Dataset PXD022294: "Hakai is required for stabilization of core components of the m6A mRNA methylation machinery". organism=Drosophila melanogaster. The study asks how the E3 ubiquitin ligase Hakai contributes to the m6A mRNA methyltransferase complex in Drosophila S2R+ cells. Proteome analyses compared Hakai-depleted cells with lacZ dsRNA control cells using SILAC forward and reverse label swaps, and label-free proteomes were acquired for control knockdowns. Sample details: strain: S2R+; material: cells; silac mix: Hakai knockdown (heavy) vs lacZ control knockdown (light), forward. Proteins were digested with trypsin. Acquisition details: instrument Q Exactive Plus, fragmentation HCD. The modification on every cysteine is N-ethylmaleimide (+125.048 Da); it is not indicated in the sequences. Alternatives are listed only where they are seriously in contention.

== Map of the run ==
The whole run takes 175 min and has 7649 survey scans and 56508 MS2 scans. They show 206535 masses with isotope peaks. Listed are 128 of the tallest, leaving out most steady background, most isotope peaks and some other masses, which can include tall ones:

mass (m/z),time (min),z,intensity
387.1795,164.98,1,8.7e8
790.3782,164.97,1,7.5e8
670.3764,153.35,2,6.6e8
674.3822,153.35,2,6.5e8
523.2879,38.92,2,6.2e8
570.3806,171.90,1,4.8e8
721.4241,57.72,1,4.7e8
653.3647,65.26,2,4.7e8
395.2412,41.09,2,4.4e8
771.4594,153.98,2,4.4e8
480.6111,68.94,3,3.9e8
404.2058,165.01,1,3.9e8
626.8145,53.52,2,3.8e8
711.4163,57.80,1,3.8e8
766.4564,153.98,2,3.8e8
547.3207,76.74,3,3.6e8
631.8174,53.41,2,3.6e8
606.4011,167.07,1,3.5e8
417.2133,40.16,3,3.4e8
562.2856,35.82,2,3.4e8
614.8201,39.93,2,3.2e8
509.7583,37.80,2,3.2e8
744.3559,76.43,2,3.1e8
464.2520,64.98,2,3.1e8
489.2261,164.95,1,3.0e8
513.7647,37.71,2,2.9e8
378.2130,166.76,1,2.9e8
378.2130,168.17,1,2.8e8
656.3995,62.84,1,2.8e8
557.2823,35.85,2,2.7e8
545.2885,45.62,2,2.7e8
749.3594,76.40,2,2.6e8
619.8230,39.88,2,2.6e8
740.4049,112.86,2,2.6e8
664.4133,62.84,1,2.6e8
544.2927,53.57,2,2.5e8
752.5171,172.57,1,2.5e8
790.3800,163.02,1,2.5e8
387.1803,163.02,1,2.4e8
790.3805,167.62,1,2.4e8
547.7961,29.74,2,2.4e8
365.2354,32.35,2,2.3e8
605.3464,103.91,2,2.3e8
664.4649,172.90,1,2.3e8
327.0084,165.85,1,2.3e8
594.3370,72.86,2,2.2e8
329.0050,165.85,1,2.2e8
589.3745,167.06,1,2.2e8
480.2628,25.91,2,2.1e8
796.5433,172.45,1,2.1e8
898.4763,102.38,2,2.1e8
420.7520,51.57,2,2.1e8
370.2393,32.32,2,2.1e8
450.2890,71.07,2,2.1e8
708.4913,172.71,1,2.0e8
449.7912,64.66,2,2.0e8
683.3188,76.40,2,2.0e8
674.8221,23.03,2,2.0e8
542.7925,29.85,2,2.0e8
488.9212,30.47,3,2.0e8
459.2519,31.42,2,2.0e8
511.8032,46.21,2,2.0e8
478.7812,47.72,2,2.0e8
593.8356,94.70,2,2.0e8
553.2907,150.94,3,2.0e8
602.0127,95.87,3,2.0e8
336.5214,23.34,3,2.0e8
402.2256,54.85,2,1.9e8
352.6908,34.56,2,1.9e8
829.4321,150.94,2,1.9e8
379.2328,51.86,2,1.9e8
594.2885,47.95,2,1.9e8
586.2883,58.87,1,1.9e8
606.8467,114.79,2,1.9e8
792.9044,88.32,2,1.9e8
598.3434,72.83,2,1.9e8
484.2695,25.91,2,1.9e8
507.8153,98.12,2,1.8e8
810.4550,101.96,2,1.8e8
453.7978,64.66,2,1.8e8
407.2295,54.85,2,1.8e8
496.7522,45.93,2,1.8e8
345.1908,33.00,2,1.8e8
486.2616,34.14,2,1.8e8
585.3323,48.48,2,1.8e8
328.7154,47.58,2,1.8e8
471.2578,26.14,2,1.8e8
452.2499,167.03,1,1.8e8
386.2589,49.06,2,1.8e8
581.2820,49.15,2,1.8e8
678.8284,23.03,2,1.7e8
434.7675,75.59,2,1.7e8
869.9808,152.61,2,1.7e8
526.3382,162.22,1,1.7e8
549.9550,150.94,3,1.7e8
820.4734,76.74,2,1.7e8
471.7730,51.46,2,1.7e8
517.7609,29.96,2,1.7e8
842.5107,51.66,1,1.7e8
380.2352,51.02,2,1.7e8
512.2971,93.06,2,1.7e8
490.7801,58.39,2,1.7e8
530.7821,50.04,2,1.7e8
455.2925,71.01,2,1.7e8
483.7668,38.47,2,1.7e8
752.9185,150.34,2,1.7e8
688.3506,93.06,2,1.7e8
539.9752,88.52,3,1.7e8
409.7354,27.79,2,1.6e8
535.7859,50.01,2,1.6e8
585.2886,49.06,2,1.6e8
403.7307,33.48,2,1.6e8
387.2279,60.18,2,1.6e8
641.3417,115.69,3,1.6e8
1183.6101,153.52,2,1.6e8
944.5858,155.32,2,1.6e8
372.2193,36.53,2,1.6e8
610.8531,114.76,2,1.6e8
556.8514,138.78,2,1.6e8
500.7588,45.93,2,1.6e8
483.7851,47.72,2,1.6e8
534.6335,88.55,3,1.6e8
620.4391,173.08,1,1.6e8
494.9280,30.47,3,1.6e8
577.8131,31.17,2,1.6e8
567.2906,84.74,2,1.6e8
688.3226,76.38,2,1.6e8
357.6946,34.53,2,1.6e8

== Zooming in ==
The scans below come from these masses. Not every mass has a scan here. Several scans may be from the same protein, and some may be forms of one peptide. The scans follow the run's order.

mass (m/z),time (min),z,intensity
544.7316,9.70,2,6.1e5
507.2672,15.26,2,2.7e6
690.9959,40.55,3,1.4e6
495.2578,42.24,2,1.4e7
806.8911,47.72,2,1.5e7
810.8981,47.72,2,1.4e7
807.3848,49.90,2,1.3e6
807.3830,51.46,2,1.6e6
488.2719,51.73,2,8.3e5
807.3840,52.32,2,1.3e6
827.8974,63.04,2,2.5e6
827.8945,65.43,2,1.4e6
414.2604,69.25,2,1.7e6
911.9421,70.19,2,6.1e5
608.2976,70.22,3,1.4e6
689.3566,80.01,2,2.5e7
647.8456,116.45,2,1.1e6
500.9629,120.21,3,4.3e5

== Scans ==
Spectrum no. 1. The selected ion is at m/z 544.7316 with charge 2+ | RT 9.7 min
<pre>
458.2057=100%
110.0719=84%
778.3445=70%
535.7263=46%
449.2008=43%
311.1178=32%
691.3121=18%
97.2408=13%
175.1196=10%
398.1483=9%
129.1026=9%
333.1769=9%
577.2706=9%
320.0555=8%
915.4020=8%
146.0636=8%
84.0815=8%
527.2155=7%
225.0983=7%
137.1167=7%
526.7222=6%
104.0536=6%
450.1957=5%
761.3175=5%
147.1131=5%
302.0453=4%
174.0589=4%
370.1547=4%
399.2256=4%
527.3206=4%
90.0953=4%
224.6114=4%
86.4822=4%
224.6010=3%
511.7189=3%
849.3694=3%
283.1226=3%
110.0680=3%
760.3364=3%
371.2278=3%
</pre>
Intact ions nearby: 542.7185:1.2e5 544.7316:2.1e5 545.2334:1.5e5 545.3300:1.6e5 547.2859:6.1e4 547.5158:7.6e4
Match: [Acetyl]-MHSNNNSSR
P(correct): 99%
Peak identities: y8^2+ 458.2057, imm. H 110.0719, y7 778.3445, p-H2O^2+ 535.7263, y8-H2O^2+ 449.2008, b2 311.1178, y6 691.3121, y1 175.1196, b3 398.1483, y5 577.2706, y8 915.4020, a1 146.0636, int HS 225.0983, imm. M 104.0536, y7-NH3 761.3175, b1 174.0589, a3 370.1547, a2 283.1226, y7-H2O 760.3364

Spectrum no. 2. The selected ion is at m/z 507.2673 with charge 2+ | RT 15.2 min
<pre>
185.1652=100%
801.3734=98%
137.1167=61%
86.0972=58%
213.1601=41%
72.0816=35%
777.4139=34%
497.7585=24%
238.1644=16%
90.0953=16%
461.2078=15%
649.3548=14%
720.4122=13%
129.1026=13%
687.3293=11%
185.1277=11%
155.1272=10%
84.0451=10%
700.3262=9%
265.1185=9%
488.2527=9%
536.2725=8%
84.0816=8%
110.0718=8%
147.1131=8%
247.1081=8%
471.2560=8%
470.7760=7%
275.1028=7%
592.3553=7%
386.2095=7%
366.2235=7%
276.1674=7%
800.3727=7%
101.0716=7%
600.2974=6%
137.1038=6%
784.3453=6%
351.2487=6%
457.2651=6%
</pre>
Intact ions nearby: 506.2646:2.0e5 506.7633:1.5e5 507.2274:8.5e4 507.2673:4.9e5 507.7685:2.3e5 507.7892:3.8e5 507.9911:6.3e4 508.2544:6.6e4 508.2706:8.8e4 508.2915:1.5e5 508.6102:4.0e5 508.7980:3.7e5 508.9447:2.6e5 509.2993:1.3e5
Match: LVNSEANTR[Label:13C(6)15N(4)]
P(correct): 99%
Peak identities: a2 185.1652, y7 801.3734, imm. L/I 86.0972, b2 213.1601, imm. V 72.0816, y6 687.3293, y1 185.1277, imm. E-H2O 84.0451, y4 471.2560, y5 600.2974, y7-NH3 784.3453

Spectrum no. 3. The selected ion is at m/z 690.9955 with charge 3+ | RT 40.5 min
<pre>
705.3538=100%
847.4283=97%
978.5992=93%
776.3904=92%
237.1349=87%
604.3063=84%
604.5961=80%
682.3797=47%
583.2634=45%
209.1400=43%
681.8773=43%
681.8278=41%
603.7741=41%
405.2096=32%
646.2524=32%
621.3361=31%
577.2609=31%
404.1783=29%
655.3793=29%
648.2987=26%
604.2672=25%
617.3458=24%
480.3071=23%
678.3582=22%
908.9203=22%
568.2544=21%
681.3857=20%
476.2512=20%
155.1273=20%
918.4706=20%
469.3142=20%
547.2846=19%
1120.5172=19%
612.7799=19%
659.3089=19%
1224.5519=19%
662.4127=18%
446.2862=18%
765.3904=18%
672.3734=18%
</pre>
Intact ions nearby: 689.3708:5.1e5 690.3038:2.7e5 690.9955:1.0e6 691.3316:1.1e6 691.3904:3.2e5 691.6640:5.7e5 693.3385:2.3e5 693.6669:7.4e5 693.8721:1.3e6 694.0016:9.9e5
Match: HVPSSLGSGEDSAAATGAASGNK
P(correct): 99%
Peak identities: y8 705.3538, y10 847.4283, y9 776.3904, b2 237.1349, y7 604.3063, a2 209.1400, b13-H2O^2+ 603.7741, y4 405.2096, b6 621.3361, b12^2+ 577.2609, b14^2+ 648.2987, b7 678.3582, y21-H2O^2+ 908.9203, b12-H2O^2+ 568.2544, y5 476.2512, y11 918.4706, y6 547.2846, y13 1120.5172, b13^2+ 612.7799, b13 1224.5519, b8 765.3904

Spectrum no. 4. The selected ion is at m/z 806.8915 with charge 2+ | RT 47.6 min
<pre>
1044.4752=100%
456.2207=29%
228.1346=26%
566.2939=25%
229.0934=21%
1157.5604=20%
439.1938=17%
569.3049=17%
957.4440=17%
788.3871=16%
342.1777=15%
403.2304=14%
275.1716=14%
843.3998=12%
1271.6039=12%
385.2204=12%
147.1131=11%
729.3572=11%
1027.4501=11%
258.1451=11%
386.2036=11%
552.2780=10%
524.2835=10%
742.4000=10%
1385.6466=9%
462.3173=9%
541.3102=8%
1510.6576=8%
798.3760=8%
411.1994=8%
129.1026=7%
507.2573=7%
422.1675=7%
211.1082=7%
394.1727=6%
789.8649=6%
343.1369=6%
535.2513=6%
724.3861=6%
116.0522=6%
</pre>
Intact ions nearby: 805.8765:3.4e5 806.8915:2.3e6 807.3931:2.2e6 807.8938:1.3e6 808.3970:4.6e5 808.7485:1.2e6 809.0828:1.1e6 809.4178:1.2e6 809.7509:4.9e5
Match: LNNNISNNYYQQK
P(correct): 99%
Peak identities: y8 1044.4752, b4 456.2207, b2 228.1346, y4 566.2939, int NN 229.0934, y9 1157.5604, b4-NH3 439.1938, b5 569.3049, y7 957.4440, b3 342.1777, y3 403.2304, y2 275.1716, y6 843.3998, y10 1271.6039, y3-H2O 385.2204, y1 147.1131, y5 729.3572, y8-NH3 1027.4501, y2-NH3 258.1451, y3-NH3 386.2036, b5-NH3 552.2780, y11 1385.6466, a5 541.3102, p-NH3^2+ 798.3760, y1-H2O 129.1026, b2-NH3 211.1082, int NNN 343.1369

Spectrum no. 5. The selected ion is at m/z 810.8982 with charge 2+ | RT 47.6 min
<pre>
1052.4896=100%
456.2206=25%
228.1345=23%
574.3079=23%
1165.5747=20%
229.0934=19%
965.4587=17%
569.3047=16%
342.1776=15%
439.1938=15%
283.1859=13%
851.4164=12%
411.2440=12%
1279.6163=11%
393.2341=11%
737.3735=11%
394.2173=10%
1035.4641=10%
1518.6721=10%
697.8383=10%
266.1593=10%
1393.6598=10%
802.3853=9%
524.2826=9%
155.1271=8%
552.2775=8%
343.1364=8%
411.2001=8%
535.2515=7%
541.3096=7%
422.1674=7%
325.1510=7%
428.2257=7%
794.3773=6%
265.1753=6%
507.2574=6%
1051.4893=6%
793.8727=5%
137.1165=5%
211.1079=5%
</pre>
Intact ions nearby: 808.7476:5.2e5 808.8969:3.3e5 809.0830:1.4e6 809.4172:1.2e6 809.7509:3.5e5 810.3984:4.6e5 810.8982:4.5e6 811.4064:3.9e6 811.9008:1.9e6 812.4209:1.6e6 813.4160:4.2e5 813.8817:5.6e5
Relative to scan 4, this peptide measures about 8.01 Da heavier. Shared peaks include that scan's b2, b3, b4 and b5. Moved by the same mass: that scan's y1 to 155.1271, y2 to 283.1859, y3 to 411.2440, y4 to 574.3079, y5 to 737.3735.
Match: LNNNISNNYYQQK[Label:13C(6)15N(2)]
P(correct): 99%
Peak identities: y8 1052.4896, b4 456.2206, b2 228.1345, y4 574.3079, y9 1165.5747, int NN 229.0934, y7 965.4587, b5 569.3047, b3 342.1776, b4-NH3 439.1938, y2 283.1859, y6 851.4164, y3 411.2440, y10 1279.6163, y3-H2O 393.2341, y5 737.3735, y3-NH3 394.2173, y8-NH3 1035.4641, y2-NH3 266.1593, y11 1393.6598, p-NH3^2+ 802.3853, y1 155.1271, b5-NH3 552.2775, int NNN 343.1364, a5 541.3096, b3-NH3 325.1510, a4 428.2257, y2-H2O 265.1753, y1-H2O 137.1165, b2-NH3 211.1079

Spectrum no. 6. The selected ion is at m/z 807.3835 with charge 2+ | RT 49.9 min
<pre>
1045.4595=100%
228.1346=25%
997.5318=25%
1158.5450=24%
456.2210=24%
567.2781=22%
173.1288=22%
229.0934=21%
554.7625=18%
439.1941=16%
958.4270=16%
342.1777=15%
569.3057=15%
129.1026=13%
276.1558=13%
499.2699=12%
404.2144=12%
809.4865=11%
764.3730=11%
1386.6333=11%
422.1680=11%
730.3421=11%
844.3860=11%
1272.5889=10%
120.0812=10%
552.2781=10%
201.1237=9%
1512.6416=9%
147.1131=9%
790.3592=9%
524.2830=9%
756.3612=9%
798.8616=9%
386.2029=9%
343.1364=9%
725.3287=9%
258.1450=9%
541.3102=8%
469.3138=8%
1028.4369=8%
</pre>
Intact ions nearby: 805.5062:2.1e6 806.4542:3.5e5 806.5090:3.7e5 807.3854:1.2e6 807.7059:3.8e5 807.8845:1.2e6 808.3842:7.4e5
Compared with scan 4, this peptide measures about 0.98 Da heavier. Shared peaks include scan 4's b2, b3, b4, b5 and y1. Shifted by that mass: that scan's y2 to 276.1558, y3 to 404.2144, y4 to 567.2781, y5 to 730.3421, y6 to 844.3860.
Match: LNNNISNNYYQQ[Deamidated]K
P(correct): 95%
Peak identities: y8 1045.4595, b2 228.1346, y9 1158.5450, b4 456.2210, y4 567.2781, int IS-CO 173.1288, int NN 229.0934, b4-NH3 439.1941, y7 958.4270, b3 342.1777, b5 569.3057, y1-H2O 129.1026, y2 276.1558, y3 404.2144, y11 1386.6333, y5 730.3421, y6 844.3860, y10 1272.5889, b5-NH3 552.2781, int IS 201.1237, y1 147.1131, y3-H2O 386.2029, int NNN 343.1364, y2-H2O 258.1450, a5 541.3102, y8-NH3 1028.4369

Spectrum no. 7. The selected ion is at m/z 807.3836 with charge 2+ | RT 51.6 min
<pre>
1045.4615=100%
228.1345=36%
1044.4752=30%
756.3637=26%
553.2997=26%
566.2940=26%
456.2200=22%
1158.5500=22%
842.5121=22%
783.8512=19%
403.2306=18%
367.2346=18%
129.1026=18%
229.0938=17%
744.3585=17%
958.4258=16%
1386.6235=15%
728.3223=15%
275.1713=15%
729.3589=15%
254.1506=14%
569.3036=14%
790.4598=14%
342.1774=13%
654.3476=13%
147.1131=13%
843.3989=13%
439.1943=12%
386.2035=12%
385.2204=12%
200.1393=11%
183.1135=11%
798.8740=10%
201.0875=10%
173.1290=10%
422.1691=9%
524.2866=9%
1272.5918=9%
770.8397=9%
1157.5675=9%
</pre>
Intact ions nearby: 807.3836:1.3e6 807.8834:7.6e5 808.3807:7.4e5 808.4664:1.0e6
The same precursor as scan 6, but 2 min later. A modification may sit on another residue here, which would move the fragments between the two sites. The peaks in common include scan 6's b4, b5, y1, y7, y8, y9, y10 and y11.
Match: LNNNISN[Deamidated]NYYQQK
P(correct): 90%
Runners-up: LNNNISNN[Deamidated]YYQQK (confidence 5%)
The doubt is over which residue is modified.
Peak identities (first sequence): y8 1045.4615, b2 228.1345, y4 566.2940, b4 456.2200, y9 1158.5500, y3 403.2306, y1-H2O 129.1026, int NN 229.0938, y7 958.4258, y11 1386.6235, y2 275.1713, y5 729.3589, b5 569.3036, b3 342.1774, y1 147.1131, y6 843.3989, b4-NH3 439.1943, y3-NH3 386.2035, y3-H2O 385.2204, a2 200.1393, p-NH3^2+ 798.8740, y10 1272.5918

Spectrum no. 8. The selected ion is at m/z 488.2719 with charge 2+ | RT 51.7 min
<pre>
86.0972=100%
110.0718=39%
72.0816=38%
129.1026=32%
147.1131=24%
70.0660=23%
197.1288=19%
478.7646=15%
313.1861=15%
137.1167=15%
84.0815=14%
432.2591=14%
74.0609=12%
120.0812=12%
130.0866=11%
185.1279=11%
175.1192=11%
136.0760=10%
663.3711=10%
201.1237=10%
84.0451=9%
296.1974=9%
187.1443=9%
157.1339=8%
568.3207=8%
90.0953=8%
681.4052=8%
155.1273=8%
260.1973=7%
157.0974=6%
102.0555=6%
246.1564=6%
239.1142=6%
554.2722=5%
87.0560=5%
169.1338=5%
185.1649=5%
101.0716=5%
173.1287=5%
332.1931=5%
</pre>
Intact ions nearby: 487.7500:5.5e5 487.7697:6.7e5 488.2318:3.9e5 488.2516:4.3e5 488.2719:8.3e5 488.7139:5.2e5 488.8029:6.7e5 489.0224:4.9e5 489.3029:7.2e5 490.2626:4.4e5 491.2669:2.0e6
Match: unassigned

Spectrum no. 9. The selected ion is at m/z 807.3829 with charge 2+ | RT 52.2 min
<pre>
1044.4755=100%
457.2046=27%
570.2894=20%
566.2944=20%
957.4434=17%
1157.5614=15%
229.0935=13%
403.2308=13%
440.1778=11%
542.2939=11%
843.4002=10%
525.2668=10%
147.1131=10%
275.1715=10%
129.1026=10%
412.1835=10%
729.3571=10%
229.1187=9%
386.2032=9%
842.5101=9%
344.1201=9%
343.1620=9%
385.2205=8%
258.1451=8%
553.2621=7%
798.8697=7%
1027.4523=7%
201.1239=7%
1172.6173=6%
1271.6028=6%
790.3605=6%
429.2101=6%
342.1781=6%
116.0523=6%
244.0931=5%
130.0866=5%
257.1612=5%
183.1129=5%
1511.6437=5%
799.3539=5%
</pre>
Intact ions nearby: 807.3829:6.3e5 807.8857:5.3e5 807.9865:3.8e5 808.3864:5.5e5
The same precursor as scan 7. A modification may sit on another residue here, which would move the fragments between the two sites. Recurring here: that scan's y1, y2, y3, y4, y5 and y6.
Match: LN[Deamidated]NNISNNYYQQK
P(correct): 98%
Peak identities: y8 1044.4755, b4 457.2046, b5 570.2894, y4 566.2944, y7 957.4434, y9 1157.5614, int NN 229.0935, y3 403.2308, b4-NH3 440.1778, a5 542.2939, y6 843.4002, y1 147.1131, y2 275.1715, y1-H2O 129.1026, y5 729.3571, b2 229.1187, y3-NH3 386.2032, int N[Deamidated]NN 344.1201, b3 343.1620, y3-H2O 385.2205, y2-NH3 258.1451, b5-NH3 553.2621, p-NH3^2+ 798.8697, y8-NH3 1027.4523, a2 201.1239, y10 1271.6028, a4 429.2101, int NNI 342.1781, y1-NH3 130.0866, y2-H2O 257.1612

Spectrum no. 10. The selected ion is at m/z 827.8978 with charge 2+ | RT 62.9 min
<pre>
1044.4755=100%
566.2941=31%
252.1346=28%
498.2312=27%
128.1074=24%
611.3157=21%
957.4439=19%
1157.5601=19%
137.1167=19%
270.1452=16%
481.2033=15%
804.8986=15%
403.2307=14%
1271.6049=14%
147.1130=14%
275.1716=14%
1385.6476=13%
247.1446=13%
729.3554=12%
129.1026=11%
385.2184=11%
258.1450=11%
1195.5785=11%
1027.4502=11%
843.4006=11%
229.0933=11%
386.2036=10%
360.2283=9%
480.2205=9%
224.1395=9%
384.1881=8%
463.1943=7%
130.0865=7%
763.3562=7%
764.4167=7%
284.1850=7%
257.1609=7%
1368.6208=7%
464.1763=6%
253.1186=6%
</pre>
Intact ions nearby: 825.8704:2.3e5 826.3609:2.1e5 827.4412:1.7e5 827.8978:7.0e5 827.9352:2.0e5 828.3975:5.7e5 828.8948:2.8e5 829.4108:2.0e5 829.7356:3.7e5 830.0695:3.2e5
Match: [Acetyl]-LNNNISNNYYQQK
P(correct): 45%
Peak identities: y8 1044.4755, y4 566.2941, b2-H2O 252.1346, b4 498.2312, a1 128.1074, b5 611.3157, y7 957.4439, y9 1157.5601, b2 270.1452, b4-NH3 481.2033, y3 403.2307, y10 1271.6049, y1 147.1130, y2 275.1716, y11 1385.6476, y5 729.3554, y1-H2O 129.1026, y3-H2O 385.2184, y2-NH3 258.1450, y8-NH3 1027.4502, y6 843.4006, int NN 229.0933, y3-NH3 386.2036, b4-H2O 480.2205, b3 384.1881, y1-NH3 130.0865, y2-H2O 257.1609, y11-NH3 1368.6208, b2-NH3 253.1186

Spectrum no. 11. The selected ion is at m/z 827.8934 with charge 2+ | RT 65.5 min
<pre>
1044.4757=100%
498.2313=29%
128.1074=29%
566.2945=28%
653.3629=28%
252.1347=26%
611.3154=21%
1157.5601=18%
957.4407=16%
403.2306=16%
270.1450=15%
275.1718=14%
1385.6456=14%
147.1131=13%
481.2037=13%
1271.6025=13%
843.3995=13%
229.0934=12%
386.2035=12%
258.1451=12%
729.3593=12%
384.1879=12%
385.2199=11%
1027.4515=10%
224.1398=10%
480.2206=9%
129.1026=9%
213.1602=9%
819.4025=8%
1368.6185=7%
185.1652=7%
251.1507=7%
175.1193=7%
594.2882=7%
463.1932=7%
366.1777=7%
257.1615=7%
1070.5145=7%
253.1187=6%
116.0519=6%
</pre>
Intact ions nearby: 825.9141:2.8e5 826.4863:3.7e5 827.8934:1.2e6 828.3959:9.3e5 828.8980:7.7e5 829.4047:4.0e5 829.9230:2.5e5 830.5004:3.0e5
Match: unidentified

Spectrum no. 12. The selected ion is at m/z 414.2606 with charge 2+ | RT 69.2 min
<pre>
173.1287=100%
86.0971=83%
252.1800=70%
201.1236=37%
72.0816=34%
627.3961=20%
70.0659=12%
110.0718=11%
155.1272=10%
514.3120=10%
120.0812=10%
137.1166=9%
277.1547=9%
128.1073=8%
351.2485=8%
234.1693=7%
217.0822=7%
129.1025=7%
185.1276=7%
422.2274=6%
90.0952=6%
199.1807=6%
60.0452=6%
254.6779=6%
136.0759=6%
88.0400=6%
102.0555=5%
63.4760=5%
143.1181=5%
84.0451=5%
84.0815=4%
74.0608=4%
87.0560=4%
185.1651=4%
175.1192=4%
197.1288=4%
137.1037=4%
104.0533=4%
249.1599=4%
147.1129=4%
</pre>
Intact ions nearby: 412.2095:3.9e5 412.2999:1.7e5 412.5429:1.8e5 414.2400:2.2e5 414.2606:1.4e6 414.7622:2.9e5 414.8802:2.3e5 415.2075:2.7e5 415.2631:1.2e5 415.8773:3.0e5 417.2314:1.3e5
Match: SLLYVPK[Label:13C(6)15N(2)]
P(correct): 99%
Peak identities: a2 173.1287, imm. L/I 86.0971, y2 252.1800, b2 201.1236, imm. V 72.0816, y5 627.3961, imm. P 70.0659, y1 155.1272, y4 514.3120, y1-H2O 137.1166, int LY 277.1547, y3 351.2485, y2-H2O 234.1693, a1 60.0452, imm. Y 136.0759, int VP 197.1288, int LY-CO 249.1599

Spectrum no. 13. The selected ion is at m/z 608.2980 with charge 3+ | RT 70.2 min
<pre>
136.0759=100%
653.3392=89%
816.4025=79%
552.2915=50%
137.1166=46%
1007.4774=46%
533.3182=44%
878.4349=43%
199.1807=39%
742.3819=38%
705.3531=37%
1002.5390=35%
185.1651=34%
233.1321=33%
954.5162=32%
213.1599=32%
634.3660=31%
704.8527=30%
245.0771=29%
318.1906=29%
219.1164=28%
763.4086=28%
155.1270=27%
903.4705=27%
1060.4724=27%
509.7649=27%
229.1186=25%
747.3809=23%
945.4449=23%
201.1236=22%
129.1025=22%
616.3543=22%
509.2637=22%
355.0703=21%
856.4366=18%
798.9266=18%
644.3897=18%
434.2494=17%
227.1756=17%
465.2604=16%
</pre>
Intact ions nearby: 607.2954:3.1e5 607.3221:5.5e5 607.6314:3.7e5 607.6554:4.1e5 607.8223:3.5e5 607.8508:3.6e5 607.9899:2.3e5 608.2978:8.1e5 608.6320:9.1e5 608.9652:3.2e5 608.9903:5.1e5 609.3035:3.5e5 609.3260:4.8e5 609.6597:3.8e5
Match: K[Label:13C(6)15N(2)]PAEVTEDEYTSFYK[Label:13C(6)15N(2)]
P(correct): 99%
Peak identities: imm. Y 136.0759, y5 653.3392, y6 816.4025, y4 552.2915, y1-H2O 137.1166, b9 1007.4774, b5 533.3182, b8 878.4349, y3^2+ 233.1321, b6 634.3660, int ED 245.0771, y2 318.1906, b7 763.4086, y1 155.1270, y8 1060.4724, int EV 229.1186, y7 945.4449, int VT 201.1236, b6-H2O 616.3543, b4 434.2494, y3 465.2604

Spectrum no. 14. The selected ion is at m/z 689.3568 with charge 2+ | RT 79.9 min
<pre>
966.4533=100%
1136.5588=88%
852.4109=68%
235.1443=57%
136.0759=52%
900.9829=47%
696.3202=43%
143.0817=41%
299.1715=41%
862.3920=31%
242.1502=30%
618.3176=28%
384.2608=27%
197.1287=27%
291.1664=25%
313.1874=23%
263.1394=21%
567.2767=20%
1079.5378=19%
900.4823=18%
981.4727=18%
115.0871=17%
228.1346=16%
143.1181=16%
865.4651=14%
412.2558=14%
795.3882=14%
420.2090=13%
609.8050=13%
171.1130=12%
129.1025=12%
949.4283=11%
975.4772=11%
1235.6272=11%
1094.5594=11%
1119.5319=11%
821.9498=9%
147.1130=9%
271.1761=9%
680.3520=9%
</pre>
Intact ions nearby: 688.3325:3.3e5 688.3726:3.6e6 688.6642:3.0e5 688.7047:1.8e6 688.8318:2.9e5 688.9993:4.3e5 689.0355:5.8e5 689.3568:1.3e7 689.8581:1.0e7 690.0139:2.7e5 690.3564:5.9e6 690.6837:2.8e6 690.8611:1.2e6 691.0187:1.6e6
Match: AAVGLNGVEFEGSK
P(correct): 99%
Peak identities: y9 966.4533, y11 1136.5588, y8 852.4109, y6 696.3202, b2 143.0817, b4 299.1715, b3 242.1502, y12^2+ 618.3176, a5 384.2608, y3 291.1664, y5 567.2767, y10 1079.5378, a2 115.0871, int LN 228.1346, int AV-CO 143.1181, b5 412.2558, y7 795.3882, y4 420.2090, y12-NH3^2+ 609.8050, int AV 171.1130, y1-H2O 129.1025, y9-NH3 949.4283, y12 1235.6272, y11-NH3 1119.5319, y1 147.1130, a4 271.1761, p-H2O^2+ 680.3520

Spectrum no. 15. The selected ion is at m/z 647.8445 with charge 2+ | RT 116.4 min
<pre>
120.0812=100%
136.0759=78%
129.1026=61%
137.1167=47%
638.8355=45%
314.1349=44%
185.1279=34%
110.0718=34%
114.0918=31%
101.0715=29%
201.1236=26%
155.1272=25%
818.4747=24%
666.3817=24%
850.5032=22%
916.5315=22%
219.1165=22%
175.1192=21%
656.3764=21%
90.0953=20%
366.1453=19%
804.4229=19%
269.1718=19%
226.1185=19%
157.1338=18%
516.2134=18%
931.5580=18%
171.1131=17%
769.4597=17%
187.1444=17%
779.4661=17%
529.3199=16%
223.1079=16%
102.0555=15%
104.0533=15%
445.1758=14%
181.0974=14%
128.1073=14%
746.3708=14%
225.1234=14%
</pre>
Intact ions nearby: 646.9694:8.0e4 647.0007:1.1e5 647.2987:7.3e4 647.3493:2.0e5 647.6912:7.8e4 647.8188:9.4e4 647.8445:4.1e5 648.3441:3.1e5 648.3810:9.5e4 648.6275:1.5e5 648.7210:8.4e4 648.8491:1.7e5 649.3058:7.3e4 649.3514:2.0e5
Match: YSQFINFPIR[Label:13C(6)15N(4)]
P(correct): 55%
Peak identities: imm. F 120.0812, imm. Y 136.0759, p-H2O^2+ 638.8355, y1 185.1279, imm. Q 101.0715, y7 916.5315, y5 656.3764, y6 769.4597, a2 223.1079

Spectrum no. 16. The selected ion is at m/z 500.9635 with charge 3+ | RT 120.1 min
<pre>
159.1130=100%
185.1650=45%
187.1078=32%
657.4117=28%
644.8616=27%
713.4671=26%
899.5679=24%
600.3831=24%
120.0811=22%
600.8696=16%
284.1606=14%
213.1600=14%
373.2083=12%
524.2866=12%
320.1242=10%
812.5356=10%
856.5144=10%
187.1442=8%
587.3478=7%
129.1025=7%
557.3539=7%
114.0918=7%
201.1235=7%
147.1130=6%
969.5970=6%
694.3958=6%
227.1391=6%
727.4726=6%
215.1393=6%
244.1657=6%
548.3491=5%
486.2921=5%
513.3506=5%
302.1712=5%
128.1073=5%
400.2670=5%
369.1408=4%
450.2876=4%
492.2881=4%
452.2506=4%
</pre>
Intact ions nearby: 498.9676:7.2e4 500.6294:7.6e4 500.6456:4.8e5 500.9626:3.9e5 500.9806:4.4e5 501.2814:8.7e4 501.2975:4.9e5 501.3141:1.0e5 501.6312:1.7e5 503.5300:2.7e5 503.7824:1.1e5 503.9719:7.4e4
Match: LVDGFLELKLPEK
P(correct): 99%
Peak identities: a2 185.1650, y3^2+ 187.1078, y11^2+ 644.8616, imm. F 120.0811, b2 213.1600, y3 373.2083, int DGF 320.1242, y7 856.5144, y10^2+ 587.3478, y1-H2O 129.1025, y1 147.1130, y8 969.5970, y12^2+ 694.3958, y6 727.4726, y4 486.2921
Another precursor seems to contribute: SVLSTLSVLSIRPK (3+), giving y2 244.1657, y3 400.2670, y4 513.3506, y5 600.3831, y6 713.4671, y7 812.5356, y8 899.5679

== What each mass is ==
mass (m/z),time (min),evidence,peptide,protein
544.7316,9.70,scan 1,[Acetyl]-MHSNNNSSR,Imp
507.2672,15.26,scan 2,LVNSEANTR[Label:13C(6)15N(4)],rush
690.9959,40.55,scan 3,HVPSSLGSGEDSAAATGAASGNK,rush
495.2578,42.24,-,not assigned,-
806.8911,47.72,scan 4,LNNNISNNYYQQK,Imp
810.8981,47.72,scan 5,LNNNISNNYYQQK[Label:13C(6)15N(2)],Imp
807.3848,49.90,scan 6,LNNNISNNYYQQ[Deamidated]K,Imp
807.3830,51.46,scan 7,LNNNISN[Deamidated]NYYQQK (site uncertain),Imp
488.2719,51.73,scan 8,not assigned,-
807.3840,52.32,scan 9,LN[Deamidated]NNISNNYYQQK,Imp
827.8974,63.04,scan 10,[Acetyl]-LNNNISNNYYQQK (only a guess),"Imp, if the peptide is right"
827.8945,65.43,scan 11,not assigned,-
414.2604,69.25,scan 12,SLLYVPK[Label:13C(6)15N(2)],Gp93
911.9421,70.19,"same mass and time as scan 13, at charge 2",K[Label:13C(6)15N(2)]PAEVTEDEYTSFYK[Label:13C(6)15N(2)],Gp93
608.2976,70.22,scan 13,K[Label:13C(6)15N(2)]PAEVTEDEYTSFYK[Label:13C(6)15N(2)],Gp93
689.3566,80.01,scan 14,AAVGLNGVEFEGSK,Imp
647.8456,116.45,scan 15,YSQFINFPIR[Label:13C(6)15N(4)] (uncertain),"Gp93, if the peptide is right"
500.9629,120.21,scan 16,LVDGFLELKLPEK,dNAT1

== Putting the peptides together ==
- Scans 1, 4, 5, 6, 7, 9 and 14: 3 peptides of IGF-II mRNA-binding protein, isoform K (Imp, Q0KHU2). These scans cover residues 1-22 and 90-103 of its 631 residues. Scan 10 may belong here too.
- Scans 2 and 3: 2 peptides of Pleckstrin homology domain-containing family F member 1 homolog (rush, O76902). These scans cover residues 5-13 and 213-235 of its 316 residues.
- Scans 12 and 13: 2 peptides of Heat shock protein 83 (Gp93, Q9VAY2). These scans cover residues 346-360 and 385-391 of its 787 residues. Scan 15 may belong here too.